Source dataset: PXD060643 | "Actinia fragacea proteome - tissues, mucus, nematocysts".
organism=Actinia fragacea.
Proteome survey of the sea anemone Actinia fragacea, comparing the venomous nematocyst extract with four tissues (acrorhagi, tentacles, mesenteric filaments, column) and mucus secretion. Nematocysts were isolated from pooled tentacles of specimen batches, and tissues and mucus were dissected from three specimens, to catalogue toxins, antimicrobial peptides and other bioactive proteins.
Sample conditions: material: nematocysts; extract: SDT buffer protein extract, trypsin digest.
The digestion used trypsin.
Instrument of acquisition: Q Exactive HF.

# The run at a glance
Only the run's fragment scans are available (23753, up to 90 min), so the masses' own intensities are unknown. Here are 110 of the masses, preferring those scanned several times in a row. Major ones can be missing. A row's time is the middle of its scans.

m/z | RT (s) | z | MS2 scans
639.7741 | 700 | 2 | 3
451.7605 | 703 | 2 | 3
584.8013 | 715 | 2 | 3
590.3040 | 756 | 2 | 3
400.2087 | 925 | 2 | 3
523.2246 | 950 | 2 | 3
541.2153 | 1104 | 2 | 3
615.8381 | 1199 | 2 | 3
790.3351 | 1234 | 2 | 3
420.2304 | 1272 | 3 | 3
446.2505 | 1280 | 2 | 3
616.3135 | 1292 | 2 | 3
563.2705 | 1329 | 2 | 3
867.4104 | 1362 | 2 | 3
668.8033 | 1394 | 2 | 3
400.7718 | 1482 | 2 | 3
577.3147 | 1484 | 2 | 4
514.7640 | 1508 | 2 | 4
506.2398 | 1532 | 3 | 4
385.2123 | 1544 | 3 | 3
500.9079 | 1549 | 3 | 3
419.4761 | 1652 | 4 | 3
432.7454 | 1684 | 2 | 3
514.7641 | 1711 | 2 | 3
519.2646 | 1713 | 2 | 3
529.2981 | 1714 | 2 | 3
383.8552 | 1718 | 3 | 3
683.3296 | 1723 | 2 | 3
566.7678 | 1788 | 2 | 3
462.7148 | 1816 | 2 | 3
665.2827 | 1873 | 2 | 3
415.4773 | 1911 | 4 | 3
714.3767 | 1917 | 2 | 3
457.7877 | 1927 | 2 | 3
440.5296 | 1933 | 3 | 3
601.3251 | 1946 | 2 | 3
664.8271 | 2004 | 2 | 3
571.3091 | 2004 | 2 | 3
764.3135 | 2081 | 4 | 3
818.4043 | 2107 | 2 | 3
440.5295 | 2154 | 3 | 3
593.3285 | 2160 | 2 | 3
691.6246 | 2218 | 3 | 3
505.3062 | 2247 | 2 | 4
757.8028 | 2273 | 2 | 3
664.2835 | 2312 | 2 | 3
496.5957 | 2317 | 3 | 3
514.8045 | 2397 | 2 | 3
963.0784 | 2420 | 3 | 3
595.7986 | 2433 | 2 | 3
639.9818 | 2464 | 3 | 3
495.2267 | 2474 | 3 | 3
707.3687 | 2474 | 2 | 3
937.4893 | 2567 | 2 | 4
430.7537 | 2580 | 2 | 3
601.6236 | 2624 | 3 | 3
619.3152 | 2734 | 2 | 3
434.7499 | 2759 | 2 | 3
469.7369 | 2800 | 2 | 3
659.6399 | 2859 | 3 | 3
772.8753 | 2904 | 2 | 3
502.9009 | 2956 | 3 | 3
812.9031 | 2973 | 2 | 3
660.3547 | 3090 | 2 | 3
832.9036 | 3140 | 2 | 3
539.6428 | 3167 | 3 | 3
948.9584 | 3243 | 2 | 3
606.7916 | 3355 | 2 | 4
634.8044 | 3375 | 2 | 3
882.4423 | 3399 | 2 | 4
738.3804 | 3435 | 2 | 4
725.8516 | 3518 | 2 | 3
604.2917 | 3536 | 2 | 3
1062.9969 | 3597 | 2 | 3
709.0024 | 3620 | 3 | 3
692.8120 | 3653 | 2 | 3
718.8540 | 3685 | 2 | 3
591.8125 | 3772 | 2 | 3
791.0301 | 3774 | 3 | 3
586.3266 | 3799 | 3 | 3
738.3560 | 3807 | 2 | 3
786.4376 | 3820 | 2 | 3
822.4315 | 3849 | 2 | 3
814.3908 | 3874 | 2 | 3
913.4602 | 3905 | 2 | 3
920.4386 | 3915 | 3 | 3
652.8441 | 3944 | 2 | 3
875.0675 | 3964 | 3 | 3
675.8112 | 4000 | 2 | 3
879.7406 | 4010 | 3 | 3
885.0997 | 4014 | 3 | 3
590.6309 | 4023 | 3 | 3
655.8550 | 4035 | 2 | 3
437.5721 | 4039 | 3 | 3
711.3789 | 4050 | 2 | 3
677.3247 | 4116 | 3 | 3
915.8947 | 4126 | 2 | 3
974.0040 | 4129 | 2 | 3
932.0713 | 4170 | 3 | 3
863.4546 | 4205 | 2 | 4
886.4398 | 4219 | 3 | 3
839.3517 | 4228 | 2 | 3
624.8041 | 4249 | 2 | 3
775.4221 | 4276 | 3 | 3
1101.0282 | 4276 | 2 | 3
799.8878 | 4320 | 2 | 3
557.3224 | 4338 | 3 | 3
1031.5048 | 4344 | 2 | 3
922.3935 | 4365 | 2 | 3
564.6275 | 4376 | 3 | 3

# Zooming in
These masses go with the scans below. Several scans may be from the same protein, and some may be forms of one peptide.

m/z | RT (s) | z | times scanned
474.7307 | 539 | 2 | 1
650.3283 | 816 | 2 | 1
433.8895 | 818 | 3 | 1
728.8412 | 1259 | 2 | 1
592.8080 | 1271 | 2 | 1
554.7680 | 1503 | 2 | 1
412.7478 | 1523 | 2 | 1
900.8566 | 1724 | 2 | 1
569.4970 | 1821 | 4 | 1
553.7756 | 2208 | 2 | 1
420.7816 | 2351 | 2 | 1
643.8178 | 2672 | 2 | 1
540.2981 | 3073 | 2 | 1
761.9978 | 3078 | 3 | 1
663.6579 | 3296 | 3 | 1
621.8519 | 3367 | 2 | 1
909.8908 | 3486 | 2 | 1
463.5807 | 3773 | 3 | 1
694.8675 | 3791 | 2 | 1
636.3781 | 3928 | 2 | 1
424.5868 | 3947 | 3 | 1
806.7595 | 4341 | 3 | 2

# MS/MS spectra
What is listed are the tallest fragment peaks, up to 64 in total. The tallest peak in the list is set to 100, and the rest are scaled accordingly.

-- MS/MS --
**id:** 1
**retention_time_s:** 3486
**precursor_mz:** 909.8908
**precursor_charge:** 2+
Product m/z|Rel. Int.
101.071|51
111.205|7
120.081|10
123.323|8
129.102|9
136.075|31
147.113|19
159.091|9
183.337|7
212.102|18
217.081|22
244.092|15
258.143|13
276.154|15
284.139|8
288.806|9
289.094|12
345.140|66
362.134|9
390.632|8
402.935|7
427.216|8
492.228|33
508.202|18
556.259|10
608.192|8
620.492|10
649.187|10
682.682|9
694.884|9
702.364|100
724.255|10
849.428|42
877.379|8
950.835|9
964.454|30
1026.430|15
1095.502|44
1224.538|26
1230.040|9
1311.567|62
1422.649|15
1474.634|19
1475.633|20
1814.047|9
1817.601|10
Rank 1: TDQYSEMDFPLTDEK - secure
Source protein: Uncharacterized protein LOC116296526 (LOC116296526, A0A6P8I5Z4, Actinia tenebrosa)
Assignments: y(6) 702.364 | b(3) 345.140 | y(11) 1311.567 | Q immonium 101.071 | y(9) 1095.502 | y(7) 849.428 | y(4) 492.228 | Y immonium 136.075 | y(8) 964.454 | y(10) 1224.538 | b(2) 217.081 | y(12) M+1 1475.633 | y(12) 1474.634 | y(1) 147.113 | b(4) 508.202 | int DQ 244.092 | y(2) 276.154 | y(2)-H2O 258.143 | F immonium 120.081 | int PLTDE 556.259 | y(1)-H2O 129.102 | int PLTD 427.216

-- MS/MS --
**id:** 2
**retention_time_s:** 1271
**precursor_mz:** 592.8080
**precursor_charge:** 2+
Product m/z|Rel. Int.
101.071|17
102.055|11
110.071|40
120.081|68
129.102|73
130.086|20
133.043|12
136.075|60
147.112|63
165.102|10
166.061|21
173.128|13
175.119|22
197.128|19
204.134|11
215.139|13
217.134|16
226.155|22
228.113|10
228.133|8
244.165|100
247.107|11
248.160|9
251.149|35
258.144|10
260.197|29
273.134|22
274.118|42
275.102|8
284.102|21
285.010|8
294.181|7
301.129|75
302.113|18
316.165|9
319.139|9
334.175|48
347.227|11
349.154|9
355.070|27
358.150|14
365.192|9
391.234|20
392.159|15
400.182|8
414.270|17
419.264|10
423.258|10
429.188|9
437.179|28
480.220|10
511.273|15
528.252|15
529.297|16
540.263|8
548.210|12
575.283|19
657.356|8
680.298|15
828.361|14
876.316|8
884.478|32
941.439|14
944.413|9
Rank 1: YHGAVGAN(+0.98)GIPK - secure
Source protein: Uncharacterized protein LOC116304557 (LOC116304557, A0A6P8IVN6, Actinia tenebrosa)
Assignments: y(2) 244.165 | b(2) 301.129 | y(1)-H2O 129.102 | y(1) 147.112 | Y immonium 136.075 | H immonium 110.071 | y(10) 884.478 | a(2) 273.134 | y(2)-H2O 226.155 | y(1)-NH3 130.086 | y(4) 414.270 | y(5) 529.297 | y(11)^2 511.273 | b(5) 528.252 | b(10) 941.439 | b(9) 828.361 | b(3) 358.150 | int HGAV 365.192 | b(4) 429.188 | int GAV 228.133 | y(7) 657.356

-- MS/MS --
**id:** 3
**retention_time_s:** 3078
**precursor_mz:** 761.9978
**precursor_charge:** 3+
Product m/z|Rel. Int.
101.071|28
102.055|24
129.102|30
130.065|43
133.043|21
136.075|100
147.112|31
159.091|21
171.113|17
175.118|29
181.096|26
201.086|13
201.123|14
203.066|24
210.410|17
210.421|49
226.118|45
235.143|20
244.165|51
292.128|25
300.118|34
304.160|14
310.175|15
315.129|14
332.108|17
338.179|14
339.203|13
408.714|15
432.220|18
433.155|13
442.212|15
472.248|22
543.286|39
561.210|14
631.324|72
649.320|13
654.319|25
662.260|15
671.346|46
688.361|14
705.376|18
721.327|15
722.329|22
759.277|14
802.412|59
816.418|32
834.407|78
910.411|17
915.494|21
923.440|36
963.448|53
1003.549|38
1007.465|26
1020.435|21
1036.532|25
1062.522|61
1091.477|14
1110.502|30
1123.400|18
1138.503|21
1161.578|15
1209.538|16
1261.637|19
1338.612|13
Rank 1: SDETQTDWC(+57.02)VVEYQANNPK - secure
Source protein: Coactosin-like protein (LOC116291949, A0A6P8HQV9, Actinia tenebrosa)
Assignments: Y immonium 136.075 | y(7) 834.407 | y(9) 1062.522 | y(8) 963.448 | y(2) 244.165 | y(6) 671.346 | y(5) 543.286 | y(1) 147.112 | y(1)-H2O 129.102 | Q immonium 101.071 | y(6)-NH3 654.319 | E immonium 102.055 | b(2) 203.066 | y(4) 472.248 | W immonium 159.091 | C(cam) immonium 133.043 | b(9) 1123.400 | b(3) 332.108 | b(6) 662.260 | y(10) 1161.578 | b(7)-H2O 759.277 | b(5) 561.210 | b(4) 433.155
Looks chimeric with: IPSAVGYQPTLATDM(+15.99)GTMQER [z=3] - y(1) 175.118 | y(2) 304.160 | y(3) 432.220 | b(7) 688.361 | y(6) 721.327 | b(8) 816.418

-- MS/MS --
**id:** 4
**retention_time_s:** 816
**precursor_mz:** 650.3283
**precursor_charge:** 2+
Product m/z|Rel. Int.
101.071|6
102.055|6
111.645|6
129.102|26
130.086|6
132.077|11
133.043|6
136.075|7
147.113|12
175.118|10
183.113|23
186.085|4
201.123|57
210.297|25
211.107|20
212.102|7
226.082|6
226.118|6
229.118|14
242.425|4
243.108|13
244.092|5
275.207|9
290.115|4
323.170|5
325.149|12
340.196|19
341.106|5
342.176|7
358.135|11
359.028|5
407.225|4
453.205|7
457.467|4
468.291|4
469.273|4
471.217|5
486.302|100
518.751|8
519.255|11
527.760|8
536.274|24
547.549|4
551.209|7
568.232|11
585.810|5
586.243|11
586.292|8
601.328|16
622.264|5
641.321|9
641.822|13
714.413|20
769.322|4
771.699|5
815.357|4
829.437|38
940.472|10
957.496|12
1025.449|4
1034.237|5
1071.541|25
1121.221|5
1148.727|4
Rank 1: EVNQDLDPNKK - secure
Source protein: Translocon-associated protein subunit gamma (LOC116305536, A0A6P8IW79, Actinia tenebrosa)
Assignments: y(4) 486.302 | a(2) 201.123 | y(7) 829.437 | y(1)-H2O 129.102 | y(9) 1071.541 | y(9)^2 536.274 | y(6) 714.413 | b(2)-H2O 211.107 | int PNK 340.196 | y(5) 601.328 | b(2) 229.118 | int NQ 243.108 | precursor-NH3^2 641.822 | y(1) 147.113 | y(8) 957.496 | b(3)-H2O 325.149 | b(5) 586.243 | int NQD 358.135 | b(5)-H2O 568.232 | y(8)-NH3 940.472 | y(2) 275.207 | precursor-H2O^2 641.321 | y(9)-NH3^2 527.760 | b(4)-H2O 453.205 | int VNQ 342.176 | int PN 212.102 | Q immonium 101.071 | y(1)-NH3 130.086 | a(1) 102.055 | int QD 244.092 | b(4) 471.217 | y(10)^2 585.810 | y(4)-H2O 468.291 | y(4)-NH3 469.273 | b(9) 1025.449

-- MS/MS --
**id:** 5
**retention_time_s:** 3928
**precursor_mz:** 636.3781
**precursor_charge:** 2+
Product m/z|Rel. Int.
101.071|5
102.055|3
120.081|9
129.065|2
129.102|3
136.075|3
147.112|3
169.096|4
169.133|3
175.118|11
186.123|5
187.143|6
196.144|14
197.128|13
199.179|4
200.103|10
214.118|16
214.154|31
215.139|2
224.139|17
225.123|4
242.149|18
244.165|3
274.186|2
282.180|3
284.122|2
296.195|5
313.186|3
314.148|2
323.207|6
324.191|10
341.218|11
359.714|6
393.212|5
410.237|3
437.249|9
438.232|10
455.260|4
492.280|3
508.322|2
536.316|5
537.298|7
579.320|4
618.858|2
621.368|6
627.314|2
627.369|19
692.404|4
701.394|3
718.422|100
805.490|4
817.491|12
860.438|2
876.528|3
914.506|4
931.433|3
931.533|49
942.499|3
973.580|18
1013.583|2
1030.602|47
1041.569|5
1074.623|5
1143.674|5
Rank 1: QLVNVPSFIVR - secure
Source protein: Small ribosomal subunit protein uS4 (LOC116298880, A0A6P8I5V0, Actinia tenebrosa)
Assignments: y(6) 718.422 | y(8) 931.533 | y(9) 1030.602 | a(2) 214.154 | precursor-H2O^2 627.369 | b(2) 242.149 | b(2)-H2O 224.139 | int VN 214.118 | int VP 197.128 | y(7) 817.491 | y(1) 175.118 | b(3) 341.218 | b(4)-NH3 438.232 | b(3)-NH3 324.191 | b(4)-H2O 437.249 | F immonium 120.081 | b(5)-NH3 537.298 | y(5) 621.368 | y(6)^2 359.714 | b(3)-H2O 323.207 | int VN-CO 186.123 | a(1) 101.071 | b(5)-H2O 536.316 | b(2)-NH3 225.123 | b(4) 455.260 | y(8)-NH3 914.506 | int VNVP 410.237 | int VP-CO 169.133 | int VNV 313.186 | y(6)-NH3 701.394 | y(2) 274.186 | y(9)-NH3 1013.583

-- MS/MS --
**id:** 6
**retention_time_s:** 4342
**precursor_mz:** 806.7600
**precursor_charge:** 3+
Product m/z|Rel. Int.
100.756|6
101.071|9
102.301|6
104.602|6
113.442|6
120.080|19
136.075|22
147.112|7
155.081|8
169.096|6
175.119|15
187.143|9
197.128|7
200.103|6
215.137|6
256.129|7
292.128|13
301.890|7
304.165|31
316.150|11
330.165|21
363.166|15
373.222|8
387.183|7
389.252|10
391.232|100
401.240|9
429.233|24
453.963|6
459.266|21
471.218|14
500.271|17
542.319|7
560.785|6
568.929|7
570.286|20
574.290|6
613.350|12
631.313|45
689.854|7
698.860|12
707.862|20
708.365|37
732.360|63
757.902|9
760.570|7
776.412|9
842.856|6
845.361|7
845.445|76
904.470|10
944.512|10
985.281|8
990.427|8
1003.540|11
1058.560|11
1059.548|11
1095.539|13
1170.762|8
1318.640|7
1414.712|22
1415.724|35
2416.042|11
Rank 1: LTDVLAYQVPGTTNVLTGDNGIR with an M+1 precursor - favoured; or LTDVLAYQVPGTTN(+0.98)VLTGDNGIR - outside chance
The 1 Da shift has two readings: isotope or deamidation.
Source protein: Trifunctional enzyme subunit beta, mitochondrial (LOC116287320, A0A6P8HB05, Actinia tenebrosa)
Assignments for the leading candidate: y(8) 845.445 | y(7) 732.360 | y(6) 631.313 | y(14)^2 M+1 708.365 | y(14) M+1 1415.724 | b(4) 429.233 | Y immonium 136.075 | y(14) 1414.712 | y(4) 459.266 | b(3) 330.165 | y(14)^2 707.862 | int PGTTNV 570.286 | int AYQ 363.166 | y(1) 175.119 | int PGTTN 471.218 | int YQ 292.128 | y(14)-H2O^2 698.860 | b(6) 613.350 | b(9) 1003.540 | y(10) 1058.560 | int TDV 316.150 | b(8) 904.470 | y(9) 944.512 | a(2) 187.143 | a(4) 401.240 | Q immonium 101.071 | b(7) 776.412 | int PG 155.081 | int LTGD 387.183 | int PGT 256.129 | b(5) 542.319 | b(2)-H2O 197.128 | b(2) 215.137 | y(5) 574.290

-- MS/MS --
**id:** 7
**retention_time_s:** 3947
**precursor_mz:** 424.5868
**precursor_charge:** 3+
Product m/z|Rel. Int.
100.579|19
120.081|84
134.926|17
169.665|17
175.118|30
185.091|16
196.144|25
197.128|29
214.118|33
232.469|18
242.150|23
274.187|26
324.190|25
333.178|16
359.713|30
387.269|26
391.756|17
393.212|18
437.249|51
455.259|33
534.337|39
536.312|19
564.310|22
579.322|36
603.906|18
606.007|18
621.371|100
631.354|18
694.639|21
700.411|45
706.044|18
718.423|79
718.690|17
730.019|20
The same neutral mass as scan 5, at another charge and at about the same time. Recurring here: scan 5's b(2), b(4), y(1), y(2), y(5), y(6) and y(6)^2.
Rank 1: QLVNVPSFIVR - secure
Source protein: Small ribosomal subunit protein uS4 (LOC116298880, A0A6P8I5V0, Actinia tenebrosa)
Assignments: y(5) 621.371 | F immonium 120.081 | y(6) 718.423 | b(4)-H2O 437.249 | y(6)-H2O 700.411 | y(4) 534.337 | b(4) 455.259 | int VN 214.118 | y(6)^2 359.713 | y(1) 175.118 | int VP 197.128 | y(3) 387.269 | y(2) 274.187 | b(3)-NH3 324.190 | b(2) 242.150 | b(5)-H2O 536.312 | int PS 185.091

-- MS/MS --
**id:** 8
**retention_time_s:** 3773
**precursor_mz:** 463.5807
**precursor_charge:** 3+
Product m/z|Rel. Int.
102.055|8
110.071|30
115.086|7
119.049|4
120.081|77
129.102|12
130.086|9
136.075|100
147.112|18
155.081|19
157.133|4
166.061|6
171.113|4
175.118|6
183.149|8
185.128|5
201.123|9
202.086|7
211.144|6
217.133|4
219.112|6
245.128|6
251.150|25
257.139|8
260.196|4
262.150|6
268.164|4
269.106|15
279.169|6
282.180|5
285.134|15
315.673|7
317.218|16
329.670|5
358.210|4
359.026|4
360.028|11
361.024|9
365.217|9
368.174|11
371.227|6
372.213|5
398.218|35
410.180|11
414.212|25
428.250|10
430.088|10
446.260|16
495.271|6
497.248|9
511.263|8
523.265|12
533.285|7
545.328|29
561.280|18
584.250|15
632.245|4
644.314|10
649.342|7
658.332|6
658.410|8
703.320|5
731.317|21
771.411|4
Rank 1: MHVTDFLVEGLK - secure
Source protein: Uncharacterized protein LOC116304557 (LOC116304557, A0A6P8IVN6, Actinia tenebrosa)
Assignments: F immonium 120.081 | H immonium 110.071 | y(5) 545.328 | b(6) 731.317 | y(1) 147.112 | y(4) 446.260 | y(3) 317.218 | b(5) 584.250 | b(2) 269.106 | y(1)-H2O 129.102 | b(3) 368.174 | y(4)-H2O 428.250 | y(1)-NH3 130.086 | E immonium 102.055 | y(6) 658.410 | a(6) 703.320 | y(2) 260.196

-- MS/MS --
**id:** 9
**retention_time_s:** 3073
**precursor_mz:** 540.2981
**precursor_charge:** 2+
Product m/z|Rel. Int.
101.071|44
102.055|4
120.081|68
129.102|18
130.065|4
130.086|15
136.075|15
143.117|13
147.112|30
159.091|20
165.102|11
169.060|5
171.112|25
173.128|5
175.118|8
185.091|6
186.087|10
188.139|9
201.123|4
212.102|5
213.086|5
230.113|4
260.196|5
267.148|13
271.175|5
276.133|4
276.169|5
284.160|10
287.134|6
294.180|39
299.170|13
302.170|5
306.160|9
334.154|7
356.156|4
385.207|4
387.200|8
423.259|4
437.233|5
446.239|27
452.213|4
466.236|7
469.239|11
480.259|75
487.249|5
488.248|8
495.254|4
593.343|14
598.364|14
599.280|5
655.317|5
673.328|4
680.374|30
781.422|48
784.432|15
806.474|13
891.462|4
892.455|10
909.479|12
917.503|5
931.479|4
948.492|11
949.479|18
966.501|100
Rank 1: IGQTSIWFK - secure
Source protein: Uncharacterized protein LOC116304557 (LOC116304557, A0A6P8IVN6, Actinia tenebrosa)
Assignments: y(8) 966.501 | y(3) 480.259 | F immonium 120.081 | y(6) 781.422 | Q immonium 101.071 | y(2) 294.180 | y(1) 147.112 | y(5) 680.374 | y(7)-H2O^2 446.239 | b(2) 171.112 | W immonium 159.091 | y(8)-NH3 949.479 | y(1)-H2O 129.102 | y(1)-NH3 130.086 | y(4) 593.343 | a(2) 143.117 | b(3) 299.170 | y(7) 909.479 | b(5)-H2O 469.239 | y(8)-H2O 948.492 | int TSI-H2O 284.160 | int GQ 186.087 | y(7)-NH3 892.455 | int WF-CO 306.160 | int TSIW 488.248 | int SIW 387.200 | int WF 334.154 | int GQT 287.134 | int TSI 302.170 | int QT-H2O 212.102 | int SI-CO 173.128 | y(2)-H2O 276.169 | a(3) 271.175 | b(5) 487.249 | int SI 201.123 | y(7)-H2O 891.462 | int QT 230.113

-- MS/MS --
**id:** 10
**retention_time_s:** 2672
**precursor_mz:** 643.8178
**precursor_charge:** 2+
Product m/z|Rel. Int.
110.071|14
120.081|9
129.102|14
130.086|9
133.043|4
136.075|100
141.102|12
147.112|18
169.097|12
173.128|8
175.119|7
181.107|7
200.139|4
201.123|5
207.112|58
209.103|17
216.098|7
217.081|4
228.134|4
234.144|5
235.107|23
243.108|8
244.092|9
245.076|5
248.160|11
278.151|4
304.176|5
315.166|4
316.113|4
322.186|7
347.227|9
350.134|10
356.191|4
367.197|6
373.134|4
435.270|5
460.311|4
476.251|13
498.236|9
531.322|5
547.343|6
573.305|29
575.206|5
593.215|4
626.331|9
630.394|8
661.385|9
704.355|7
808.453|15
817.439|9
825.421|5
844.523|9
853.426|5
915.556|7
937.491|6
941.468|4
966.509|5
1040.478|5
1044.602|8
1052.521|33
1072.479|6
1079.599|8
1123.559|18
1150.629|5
Rank 1: YAN(+0.98)EFNSIVTK - secure
Source protein: Valacyclovir hydrolase-like isoform X1 (LOC116296140, A0A6P8HXA1, Actinia tenebrosa)
Assignments: Y immonium 136.075 | a(2) 207.112 | y(9) 1052.521 | b(2) 235.107 | y(10) 1123.559 | y(1) 147.112 | y(7) 808.453 | y(1)-H2O 129.102 | y(2) 248.160 | b(3) 350.134 | y(6) 661.385 | y(3) 347.227 | F immonium 120.081 | y(1)-NH3 130.086 | int SI-CO 173.128 | y(8) 937.491 | y(5) 547.343 | int SI 201.123 | int N(+0.98)E 245.076 | int N(+0.98)E-CO 217.081 | int AN(+0.98)E 316.113 | int NSI 315.166 | y(4) 460.311

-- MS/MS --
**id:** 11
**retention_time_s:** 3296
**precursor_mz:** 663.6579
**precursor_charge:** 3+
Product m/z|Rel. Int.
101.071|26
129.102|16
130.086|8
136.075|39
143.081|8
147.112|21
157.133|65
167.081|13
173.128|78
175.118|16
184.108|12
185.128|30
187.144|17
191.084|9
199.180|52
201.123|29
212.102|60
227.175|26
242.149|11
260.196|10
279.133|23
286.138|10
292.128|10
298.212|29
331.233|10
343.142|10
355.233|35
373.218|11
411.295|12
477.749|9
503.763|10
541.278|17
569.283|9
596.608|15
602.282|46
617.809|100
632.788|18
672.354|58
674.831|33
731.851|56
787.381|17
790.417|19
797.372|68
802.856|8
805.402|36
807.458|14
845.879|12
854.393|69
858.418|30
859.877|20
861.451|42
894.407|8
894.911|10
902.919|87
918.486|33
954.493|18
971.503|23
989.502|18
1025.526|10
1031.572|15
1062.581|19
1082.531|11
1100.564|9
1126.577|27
Rank 1: AIPNMNNPMGYAWRPTR - secure
Source protein: Uncharacterized protein LOC116304557 (LOC116304557, A0A6P8IVN6, Actinia tenebrosa)
Assignments: y(10)^2 617.809 | y(15)^2 902.919 | y(14)^2 854.393 | y(13)^2 797.372 | a(2) 157.133 | y(12)^2 731.851 | y(15)^3 602.282 | Y immonium 136.075 | y(11)^2 674.831 | b(2) 185.128 | y(1) 175.118 | y(14)-NH3^2 845.879 | y(3) 373.218 | y(15)-NH3^2 M+1 894.911 | int PNM 343.142 | y(8)^2 503.763 | int GYA 292.128 | y(9)^2 569.283 | y(15)-NH3^2 894.407
Looks chimeric with: TVTAM(+15.99)DVVYALK [z=2] - y(1) 147.112 | b(2) 201.123 | y(2) 260.196 | y(3) 331.233 | y(7) 807.458 | y(8) 954.493 | y(9) 1025.526 | y(10) 1126.577

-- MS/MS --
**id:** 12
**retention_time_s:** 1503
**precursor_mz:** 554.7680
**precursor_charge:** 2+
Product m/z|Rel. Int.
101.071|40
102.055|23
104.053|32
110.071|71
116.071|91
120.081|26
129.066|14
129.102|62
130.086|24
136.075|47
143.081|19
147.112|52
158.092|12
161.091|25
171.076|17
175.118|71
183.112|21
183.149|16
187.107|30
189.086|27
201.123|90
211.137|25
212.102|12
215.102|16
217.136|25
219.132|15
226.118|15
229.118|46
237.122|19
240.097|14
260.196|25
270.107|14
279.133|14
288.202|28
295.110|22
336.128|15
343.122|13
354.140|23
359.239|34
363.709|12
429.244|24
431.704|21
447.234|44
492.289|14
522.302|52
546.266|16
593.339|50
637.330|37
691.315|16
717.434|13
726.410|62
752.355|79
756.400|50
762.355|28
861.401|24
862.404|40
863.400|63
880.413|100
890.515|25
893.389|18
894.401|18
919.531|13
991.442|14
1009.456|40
Rank 1: VEQDDYALR - secure
Source protein: Trifunctional enzyme subunit beta, mitochondrial (LOC116287320, A0A6P8HB05, Actinia tenebrosa)
Assignments: y(7) 880.413 | a(2) 201.123 | y(6) 752.355 | y(1) 175.118 | y(4) 522.302 | Y immonium 136.075 | b(2) 229.118 | y(7)-H2O 862.404 | Q immonium 101.071 | y(8) 1009.456 | y(5) 637.330 | y(3) 359.239 | y(2) 288.202 | E immonium 102.055 | y(7)-H2O^2 431.704 | y(8)-H2O 991.442 | y(1)-NH3 158.092

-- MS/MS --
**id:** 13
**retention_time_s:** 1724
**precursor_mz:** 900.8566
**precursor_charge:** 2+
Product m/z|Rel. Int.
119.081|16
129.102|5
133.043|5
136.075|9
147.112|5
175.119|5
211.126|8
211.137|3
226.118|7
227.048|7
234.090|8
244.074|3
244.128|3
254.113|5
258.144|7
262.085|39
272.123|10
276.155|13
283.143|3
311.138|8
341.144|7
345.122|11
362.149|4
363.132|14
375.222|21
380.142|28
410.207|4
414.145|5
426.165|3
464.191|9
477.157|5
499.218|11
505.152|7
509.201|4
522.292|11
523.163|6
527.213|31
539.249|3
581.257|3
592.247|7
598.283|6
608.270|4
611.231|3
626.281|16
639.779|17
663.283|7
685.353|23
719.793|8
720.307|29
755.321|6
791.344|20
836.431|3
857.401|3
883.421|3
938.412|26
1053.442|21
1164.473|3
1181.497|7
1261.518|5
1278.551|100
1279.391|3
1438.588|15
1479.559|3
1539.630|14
Rank 1: TC(+57.02)TC(+57.02)PQDFAGAQC(+57.02)ER - secure
Source protein: Uncharacterized protein LOC116304557 (LOC116304557, A0A6P8IVN6, Actinia tenebrosa)
Assignments: y(11) 1278.551 | b(2) 262.085 | y(6) 720.307 | y(8) 938.412 | y(9) 1053.442 | y(7) 791.344 | y(11)^2 639.779 | y(12) 1438.588 | b(3) 363.132 | y(13) 1539.630 | b(3)-H2O 345.122 | y(3) 464.191 | a(2) 234.090 | y(12)^2 719.793 | int PQD 341.144 | y(4) 592.247 | y(5) 663.283 | b(4)-H2O 505.152 | int PQ 226.118 | y(10) 1181.497 | b(4) 523.163 | y(1) 175.119 | C(cam) immonium 133.043 | y(11)-NH3 1261.518 | b(2)-H2O 244.074 | y(10)-NH3 1164.473

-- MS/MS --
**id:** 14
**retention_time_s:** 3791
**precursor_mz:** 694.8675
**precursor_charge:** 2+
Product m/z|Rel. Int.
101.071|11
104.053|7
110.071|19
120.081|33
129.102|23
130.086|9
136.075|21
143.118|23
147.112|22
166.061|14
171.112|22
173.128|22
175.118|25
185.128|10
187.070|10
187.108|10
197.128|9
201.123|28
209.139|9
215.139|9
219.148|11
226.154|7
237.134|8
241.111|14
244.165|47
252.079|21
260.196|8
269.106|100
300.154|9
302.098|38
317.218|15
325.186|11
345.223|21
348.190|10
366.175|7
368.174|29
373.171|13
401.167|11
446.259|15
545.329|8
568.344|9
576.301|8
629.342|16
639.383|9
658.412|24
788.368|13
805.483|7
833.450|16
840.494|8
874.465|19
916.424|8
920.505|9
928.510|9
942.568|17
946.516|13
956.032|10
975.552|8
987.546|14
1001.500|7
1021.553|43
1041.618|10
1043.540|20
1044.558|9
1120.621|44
Same neutral mass as scan 8, at another charge and at about the same time. The peaks in common include that scan's b(2), b(3), y(1), y(2), y(3), y(4), y(5) and y(6).
Rank 1: MHVTDFLVEGLK - secure
Source protein: Uncharacterized protein LOC116304557 (LOC116304557, A0A6P8IVN6, Actinia tenebrosa)
Assignments: b(2) 269.106 | y(10) 1120.621 | y(9) 1021.553 | F immonium 120.081 | b(3) 368.174 | y(6) 658.412 | y(1)-H2O 129.102 | y(1) 147.112 | H immonium 110.071 | y(11)^2 629.342 | y(4) 446.259 | y(3) 317.218 | a(2) 241.111 | y(1)-NH3 130.086 | int EGL 300.154 | y(8) 920.505 | y(2) 260.196 | y(5) 545.329 | M immonium 104.053 | y(7) 805.483

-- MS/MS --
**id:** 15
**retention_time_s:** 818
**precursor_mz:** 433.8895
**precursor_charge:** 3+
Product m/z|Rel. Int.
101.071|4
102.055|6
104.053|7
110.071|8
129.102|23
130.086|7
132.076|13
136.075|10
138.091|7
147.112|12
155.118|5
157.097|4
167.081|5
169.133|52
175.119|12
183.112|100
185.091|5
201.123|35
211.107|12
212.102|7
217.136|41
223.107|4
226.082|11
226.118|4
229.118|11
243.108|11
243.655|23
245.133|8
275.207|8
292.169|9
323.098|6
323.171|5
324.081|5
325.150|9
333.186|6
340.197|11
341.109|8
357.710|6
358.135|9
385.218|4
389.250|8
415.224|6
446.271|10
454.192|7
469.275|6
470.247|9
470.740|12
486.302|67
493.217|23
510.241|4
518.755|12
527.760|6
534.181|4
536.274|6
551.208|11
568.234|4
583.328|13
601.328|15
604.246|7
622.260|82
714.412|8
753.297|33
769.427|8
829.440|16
Same neutral mass as scan 4, at another charge and at about the same time. Recurring here: that scan's b(2), y(1), y(2), y(4), y(5), y(6), y(7) and y(9)^2.
Rank 1: EVNQDLDPNKK - secure
Source protein: Translocon-associated protein subunit gamma (LOC116305536, A0A6P8IW79, Actinia tenebrosa)
Assignments: y(4) 486.302 | a(2) 201.123 | y(4)^2 243.655 | y(1)-H2O 129.102 | y(7) 829.440 | y(5) 601.328 | y(1) 147.112 | y(8)-NH3^2 470.740 | b(2)-H2O 211.107 | int PNK 340.197 | b(2) 229.118 | y(8)-H2O^2 470.247 | b(3)-H2O 325.150 | int NQD 358.135 | y(3) 389.250 | y(2) 275.207 | y(6) 714.412 | y(1)-NH3 130.086 | b(4)-NH3 454.192 | y(9)-NH3^2 527.760 | y(9)^2 536.274 | a(1) 102.055 | y(6)^2 357.710 | y(4)-NH3 469.275 | y(7)^2 415.224 | b(5)-H2O 568.234 | Q immonium 101.071
Looks chimeric with: LMEC(+57.02)ASR [z=2] - y(1) 175.119 | b(2) 245.133 | y(3) 333.186 | y(4) 493.217 | y(5) 622.260 | y(6) 753.297

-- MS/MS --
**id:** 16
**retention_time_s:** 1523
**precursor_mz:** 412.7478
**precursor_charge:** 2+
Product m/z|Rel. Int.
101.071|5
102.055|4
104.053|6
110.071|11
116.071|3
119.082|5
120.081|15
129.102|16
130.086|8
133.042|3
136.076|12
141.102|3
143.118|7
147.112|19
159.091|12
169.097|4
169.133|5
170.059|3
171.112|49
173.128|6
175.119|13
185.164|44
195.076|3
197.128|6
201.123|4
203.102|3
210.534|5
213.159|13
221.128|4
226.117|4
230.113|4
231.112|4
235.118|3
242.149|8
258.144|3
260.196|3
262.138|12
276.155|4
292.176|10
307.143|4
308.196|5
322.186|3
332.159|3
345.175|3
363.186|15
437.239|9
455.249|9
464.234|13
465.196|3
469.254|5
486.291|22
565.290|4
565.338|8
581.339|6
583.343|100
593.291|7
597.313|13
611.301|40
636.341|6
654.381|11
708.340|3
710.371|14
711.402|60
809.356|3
Rank 1: IGAPPLEK - secure
Source protein: Trifunctional enzyme subunit beta, mitochondrial (LOC116287320, A0A6P8HB05, Actinia tenebrosa)
Assignments: y(5) 583.343 | y(7) 711.402 | b(2) 171.112 | y(4) 486.291 | y(1) 147.112 | y(1)-H2O 129.102 | y(6) 654.381 | y(5)^2 292.176 | int PPLE 437.239 | y(5)-H2O 565.338 | b(3) 242.149 | y(1)-NH3 130.086 | a(2) 143.118 | int PPL 308.196 | int GAP 226.117 | E immonium 102.055 | int AP 169.097 | y(2) 276.155 | int AP-CO 141.102 | y(2)-H2O 258.144

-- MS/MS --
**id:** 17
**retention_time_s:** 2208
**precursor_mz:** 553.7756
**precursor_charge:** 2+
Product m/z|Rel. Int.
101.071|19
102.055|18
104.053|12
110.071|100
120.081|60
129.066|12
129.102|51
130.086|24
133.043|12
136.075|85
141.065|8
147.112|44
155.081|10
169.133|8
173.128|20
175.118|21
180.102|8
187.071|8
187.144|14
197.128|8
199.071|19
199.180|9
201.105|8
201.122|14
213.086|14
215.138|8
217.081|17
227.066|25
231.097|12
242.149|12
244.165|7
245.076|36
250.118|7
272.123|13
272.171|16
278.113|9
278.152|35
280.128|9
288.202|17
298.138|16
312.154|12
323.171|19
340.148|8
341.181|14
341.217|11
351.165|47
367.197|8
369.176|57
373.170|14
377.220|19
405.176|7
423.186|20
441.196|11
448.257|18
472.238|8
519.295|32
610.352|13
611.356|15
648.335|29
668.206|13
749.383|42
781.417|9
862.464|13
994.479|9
Rank 1: EDLTEAAVMK - secure
Source protein: Coactosin-like protein (LOC116291949, A0A6P8HQV9, Actinia tenebrosa)
Assignments: y(1)-H2O 129.102 | y(1) 147.112 | y(7) 749.383 | b(2) 245.076 | y(2) 278.152 | y(5) 519.295 | y(6) 648.335 | b(2)-H2O 227.066 | y(1)-NH3 130.086 | y(3) 377.220 | y(4) 448.257 | a(1) 102.055 | a(2) 217.081 | int TEAA 373.170 | int EAA 272.123 | y(8) 862.464 | int AAV 242.149 | M immonium 104.053 | b(4)-H2O 441.196 | b(3)-H2O 340.148

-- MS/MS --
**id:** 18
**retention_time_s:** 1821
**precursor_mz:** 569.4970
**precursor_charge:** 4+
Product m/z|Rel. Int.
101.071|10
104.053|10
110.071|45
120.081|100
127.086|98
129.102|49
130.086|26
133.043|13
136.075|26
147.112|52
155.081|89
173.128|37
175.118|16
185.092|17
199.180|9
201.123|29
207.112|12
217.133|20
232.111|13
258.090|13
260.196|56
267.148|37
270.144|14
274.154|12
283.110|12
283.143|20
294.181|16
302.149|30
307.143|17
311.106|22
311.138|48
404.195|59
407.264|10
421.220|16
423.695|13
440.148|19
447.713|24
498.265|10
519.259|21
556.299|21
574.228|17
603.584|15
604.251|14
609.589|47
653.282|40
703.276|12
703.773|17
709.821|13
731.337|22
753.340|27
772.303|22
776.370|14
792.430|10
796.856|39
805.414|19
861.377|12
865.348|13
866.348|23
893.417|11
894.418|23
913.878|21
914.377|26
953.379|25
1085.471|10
Rank 1: GPFFPSVHSGDGHSGC(+57.02)SSAPC(+57.02)K - secure
Source protein: Uncharacterized protein LOC116304557 (LOC116304557, A0A6P8IVN6, Actinia tenebrosa)
Assignments: F immonium 120.081 | a(2) 127.086 | b(2) 155.081 | y(3) 404.195 | y(1) 147.112 | y(1)-H2O 129.102 | y(18)^3 609.589 | H immonium 110.071 | b(3) 302.149 | y(1)-NH3 130.086 | y(18)^2 M+1 914.377 | y(9) 953.379 | y(8) 866.348 | y(15)^2 772.303 | y(18)^2 913.878 | y(2) 307.143 | y(14)^2 703.773 | y(11)^2 574.228 | int PS 185.092 | int PSVH 421.220 | C(cam) immonium 133.043 | y(17)^2 865.348 | int PC(+57.02) 258.090 | a(3) 274.154

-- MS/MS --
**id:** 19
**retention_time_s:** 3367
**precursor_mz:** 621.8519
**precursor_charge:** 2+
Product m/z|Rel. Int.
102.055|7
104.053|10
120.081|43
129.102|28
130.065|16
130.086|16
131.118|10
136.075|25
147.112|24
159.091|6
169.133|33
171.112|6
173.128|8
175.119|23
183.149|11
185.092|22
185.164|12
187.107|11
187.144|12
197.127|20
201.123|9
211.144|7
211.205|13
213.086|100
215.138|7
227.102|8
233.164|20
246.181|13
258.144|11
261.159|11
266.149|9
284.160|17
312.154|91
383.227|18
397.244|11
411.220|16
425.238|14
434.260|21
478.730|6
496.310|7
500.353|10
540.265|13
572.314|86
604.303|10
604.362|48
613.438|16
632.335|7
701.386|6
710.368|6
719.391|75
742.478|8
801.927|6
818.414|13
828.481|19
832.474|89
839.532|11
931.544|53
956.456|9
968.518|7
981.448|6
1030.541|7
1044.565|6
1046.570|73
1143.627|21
Rank 1: VPDVLDGISTVK - secure
Source protein: Coactosin-like protein (LOC116291949, A0A6P8HQV9, Actinia tenebrosa)
Assignments: int PD 213.086 | b(3) 312.154 | y(8) 832.474 | y(11)^2 572.314 | y(7) 719.391 | y(10) 1046.570 | y(9) 931.544 | y(6) 604.362 | a(2) 169.133 | y(1)-H2O 129.102 | y(1) 147.112 | int PD-CO 185.092 | y(11) 1143.627 | y(4) 434.260 | b(2) 197.127 | a(4) 383.227 | a(3) 284.160 | y(1)-NH3 130.086 | b(4) 411.220 | int PDVL 425.238 | int PDVLD 540.265 | y(2) 246.181 | int GIS 258.144 | int IS 201.123 | int IS-CO 173.128 | y(7)-H2O 701.386 | int GI 171.112

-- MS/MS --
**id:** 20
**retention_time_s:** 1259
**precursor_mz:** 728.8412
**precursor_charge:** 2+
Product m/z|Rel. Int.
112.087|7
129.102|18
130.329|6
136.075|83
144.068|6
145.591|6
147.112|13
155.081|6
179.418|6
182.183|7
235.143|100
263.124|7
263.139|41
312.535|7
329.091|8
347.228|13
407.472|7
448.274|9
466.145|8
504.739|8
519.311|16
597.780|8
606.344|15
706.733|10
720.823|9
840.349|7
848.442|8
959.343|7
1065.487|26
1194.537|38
Rank 1: YVEGC(+57.02)NQSATSLK - secure
Source protein: U4/U6.U5 small nuclear ribonucleoprotein 27 kDa protein (LOC116292339, A0A6P8HKR2, Actinia tenebrosa)
Assignments: a(2) 235.143 | Y immonium 136.075 | b(2) 263.139 | y(11) 1194.537 | y(10) 1065.487 | y(1)-H2O 129.102 | y(5) 519.311 | y(6) 606.344 | y(1) 147.112 | y(3) 347.228 | y(4) 448.274 | y(8) 848.442 | y(9)^2 504.739 | y(11)^2 597.780

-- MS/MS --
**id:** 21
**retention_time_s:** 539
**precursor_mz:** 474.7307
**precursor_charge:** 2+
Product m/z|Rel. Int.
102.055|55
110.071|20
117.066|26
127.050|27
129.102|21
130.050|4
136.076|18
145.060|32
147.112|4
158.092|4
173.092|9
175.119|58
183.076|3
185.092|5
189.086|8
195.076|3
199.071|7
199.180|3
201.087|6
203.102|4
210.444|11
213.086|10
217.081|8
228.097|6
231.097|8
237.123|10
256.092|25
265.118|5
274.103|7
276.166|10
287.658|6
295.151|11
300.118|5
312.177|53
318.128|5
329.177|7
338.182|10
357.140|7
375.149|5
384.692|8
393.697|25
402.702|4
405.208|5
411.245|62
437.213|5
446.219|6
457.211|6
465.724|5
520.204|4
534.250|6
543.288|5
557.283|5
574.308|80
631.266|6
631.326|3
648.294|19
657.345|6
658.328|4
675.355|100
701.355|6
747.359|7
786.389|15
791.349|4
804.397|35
Rank 1: GSETYVHR - secure
Source protein: Uncharacterized protein LOC116304557 (LOC116304557, A0A6P8IVN6, Actinia tenebrosa)
Assignments: y(5) 675.355 | y(4) 574.308 | y(3) 411.245 | y(1) 175.119 | E immonium 102.055 | y(2) 312.177 | y(6) 804.397 | b(2) 145.060 | b(2)-H2O 127.050 | a(2) 117.066 | y(6)-H2O^2 393.697 | b(3)-H2O 256.092 | H immonium 110.071 | Y immonium 136.076 | y(6)-H2O 786.389 | y(2)-NH3 295.151 | y(5)^2 338.182 | int ET-H2O 213.086 | int TY-CO 237.123 | int SE-CO 189.086 | int ET 231.097 | int SE 217.081 | int SE-H2O 199.071 | b(3) 274.103 | b(4)-H2O 357.140 | y(5)-H2O^2 329.177 | y(5)-H2O 657.345 | y(7)^2 446.219 | y(4)^2 287.658 | b(4) 375.149 | y(7)-H2O^2 437.213 | int SET-H2O 300.118 | precursor-H2O^2 465.724 | y(4)-NH3 557.283 | int SET 318.128 | int TY 265.118 | y(6)^2 402.702 | int ET-CO 203.102 | y(1)-NH3 158.092 | y(5)-NH3 658.328 | b(5)-H2O 520.204
Looks chimeric with: EAVNEETR [z=2] - b(2) 201.087 | y(2) 276.166 | y(3) 405.208 | y(4) 534.250 | y(5) 648.294 | y(6) 747.359

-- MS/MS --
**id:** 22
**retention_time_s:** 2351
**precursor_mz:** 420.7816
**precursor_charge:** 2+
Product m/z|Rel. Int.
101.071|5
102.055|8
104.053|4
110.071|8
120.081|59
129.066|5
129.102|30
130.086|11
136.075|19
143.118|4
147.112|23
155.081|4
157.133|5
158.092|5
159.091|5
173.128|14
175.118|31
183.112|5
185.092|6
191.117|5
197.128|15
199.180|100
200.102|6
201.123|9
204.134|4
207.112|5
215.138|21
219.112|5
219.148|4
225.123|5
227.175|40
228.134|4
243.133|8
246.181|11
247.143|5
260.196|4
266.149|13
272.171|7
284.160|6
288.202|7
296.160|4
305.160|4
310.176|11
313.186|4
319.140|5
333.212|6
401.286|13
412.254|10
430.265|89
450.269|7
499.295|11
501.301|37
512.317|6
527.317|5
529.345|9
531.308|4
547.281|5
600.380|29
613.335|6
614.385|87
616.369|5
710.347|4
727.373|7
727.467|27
Rank 1: ILLAPSVK - secure
Source protein: Uncharacterized protein LOC116296526 (LOC116296526, A0A6P8I5Z4, Actinia tenebrosa)
Assignments: a(2) 199.180 | y(4) 430.265 | y(6) 614.385 | b(2) 227.175 | y(5) 501.301 | y(1)-H2O 129.102 | y(7) 727.467 | y(1) 147.112 | int PSV-H2O 266.149 | y(1)-NH3 130.086 | y(2) 246.181 | y(4)-H2O 412.254 | int PS 185.092 | y(3) 333.212 | int PSV 284.160

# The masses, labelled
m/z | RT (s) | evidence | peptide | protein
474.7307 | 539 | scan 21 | GSETYVHR | Uncharacterized protein LOC116304557 (A0A6P8IVN6)
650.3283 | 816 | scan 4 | EVNQDLDPNKK | Translocon-associated protein subunit gamma (A0A6P8IW79)
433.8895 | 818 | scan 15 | EVNQDLDPNKK | Translocon-associated protein subunit gamma (A0A6P8IW79)
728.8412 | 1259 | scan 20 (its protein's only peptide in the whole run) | YVEGC(+57.02)NQSATSLK | U4/U6.U5 small nuclear ribonucleoprotein 27 kDa protein (A0A6P8HKR2) (rests on one peptide)
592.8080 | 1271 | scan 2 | YHGAVGAN(+0.98)GIPK | Uncharacterized protein LOC116304557 (A0A6P8IVN6)
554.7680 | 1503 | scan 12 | VEQDDYALR | Trifunctional enzyme subunit beta, mitochondrial (A0A6P8HB05)
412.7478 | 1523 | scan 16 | IGAPPLEK | Trifunctional enzyme subunit beta, mitochondrial (A0A6P8HB05)
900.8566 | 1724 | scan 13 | TC(+57.02)TC(+57.02)PQDFAGAQC(+57.02)ER | Uncharacterized protein LOC116304557 (A0A6P8IVN6)
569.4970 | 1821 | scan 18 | GPFFPSVHSGDGHSGC(+57.02)SSAPC(+57.02)K | Uncharacterized protein LOC116304557 (A0A6P8IVN6)
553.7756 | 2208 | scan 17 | EDLTEAAVMK | Coactosin-like protein (A0A6P8HQV9)
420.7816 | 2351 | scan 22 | ILLAPSVK | Uncharacterized protein LOC116296526 (A0A6P8I5Z4)
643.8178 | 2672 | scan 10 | YAN(+0.98)EFNSIVTK | Valacyclovir hydrolase-like isoform X1 (A0A6P8HXA1)
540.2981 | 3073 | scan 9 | IGQTSIWFK | Uncharacterized protein LOC116304557 (A0A6P8IVN6)
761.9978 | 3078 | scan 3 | SDETQTDWC(+57.02)VVEYQANNPK | Coactosin-like protein (A0A6P8HQV9)
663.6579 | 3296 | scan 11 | AIPNMNNPMGYAWRPTR | Uncharacterized protein LOC116304557 (A0A6P8IVN6)
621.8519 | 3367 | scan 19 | VPDVLDGISTVK | Coactosin-like protein (A0A6P8HQV9)
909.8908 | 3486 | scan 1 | TDQYSEMDFPLTDEK | Uncharacterized protein LOC116296526 (A0A6P8I5Z4)
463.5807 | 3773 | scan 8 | MHVTDFLVEGLK | Uncharacterized protein LOC116304557 (A0A6P8IVN6)
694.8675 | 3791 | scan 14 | MHVTDFLVEGLK | Uncharacterized protein LOC116304557 (A0A6P8IVN6)
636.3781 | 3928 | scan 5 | QLVNVPSFIVR | Small ribosomal subunit protein uS4 (A0A6P8I5V0)
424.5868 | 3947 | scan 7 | QLVNVPSFIVR | Small ribosomal subunit protein uS4 (A0A6P8I5V0)
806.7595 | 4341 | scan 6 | LTDVLAYQVPGTTNVLTGDNGIR with an M+1 precursor (uncertain) | Trifunctional enzyme subunit beta, mitochondrial (A0A6P8HB05)

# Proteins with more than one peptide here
- Scans 1 and 22: 2 peptides of Uncharacterized protein LOC116296526 (LOC116296526, A0A6P8I5Z4, Actinia tenebrosa). These scans cover residues 162-169 and 246-260 of its 545 residues.
- Scans 2, 8, 9, 11, 13, 14, 18 and 21: 7 peptides of Uncharacterized protein LOC116304557 (LOC116304557, A0A6P8IVN6, Actinia tenebrosa). These scans cover residues 71-85, 156-172, 235-258, 300-321, 330-337 and 349-357 of its 357 residues.
- Scans 3, 17 and 19: 3 peptides of Coactosin-like protein (LOC116291949, A0A6P8HQV9, Actinia tenebrosa). These scans cover residues 125-134, 199-217 and 249-260 of its 326 residues.
- Scans 6, 12 and 16: 3 peptides of Trifunctional enzyme subunit beta, mitochondrial (LOC116287320, A0A6P8HB05, Actinia tenebrosa). These scans cover residues 239-247, 261-283 and 410-417 of its 475 residues.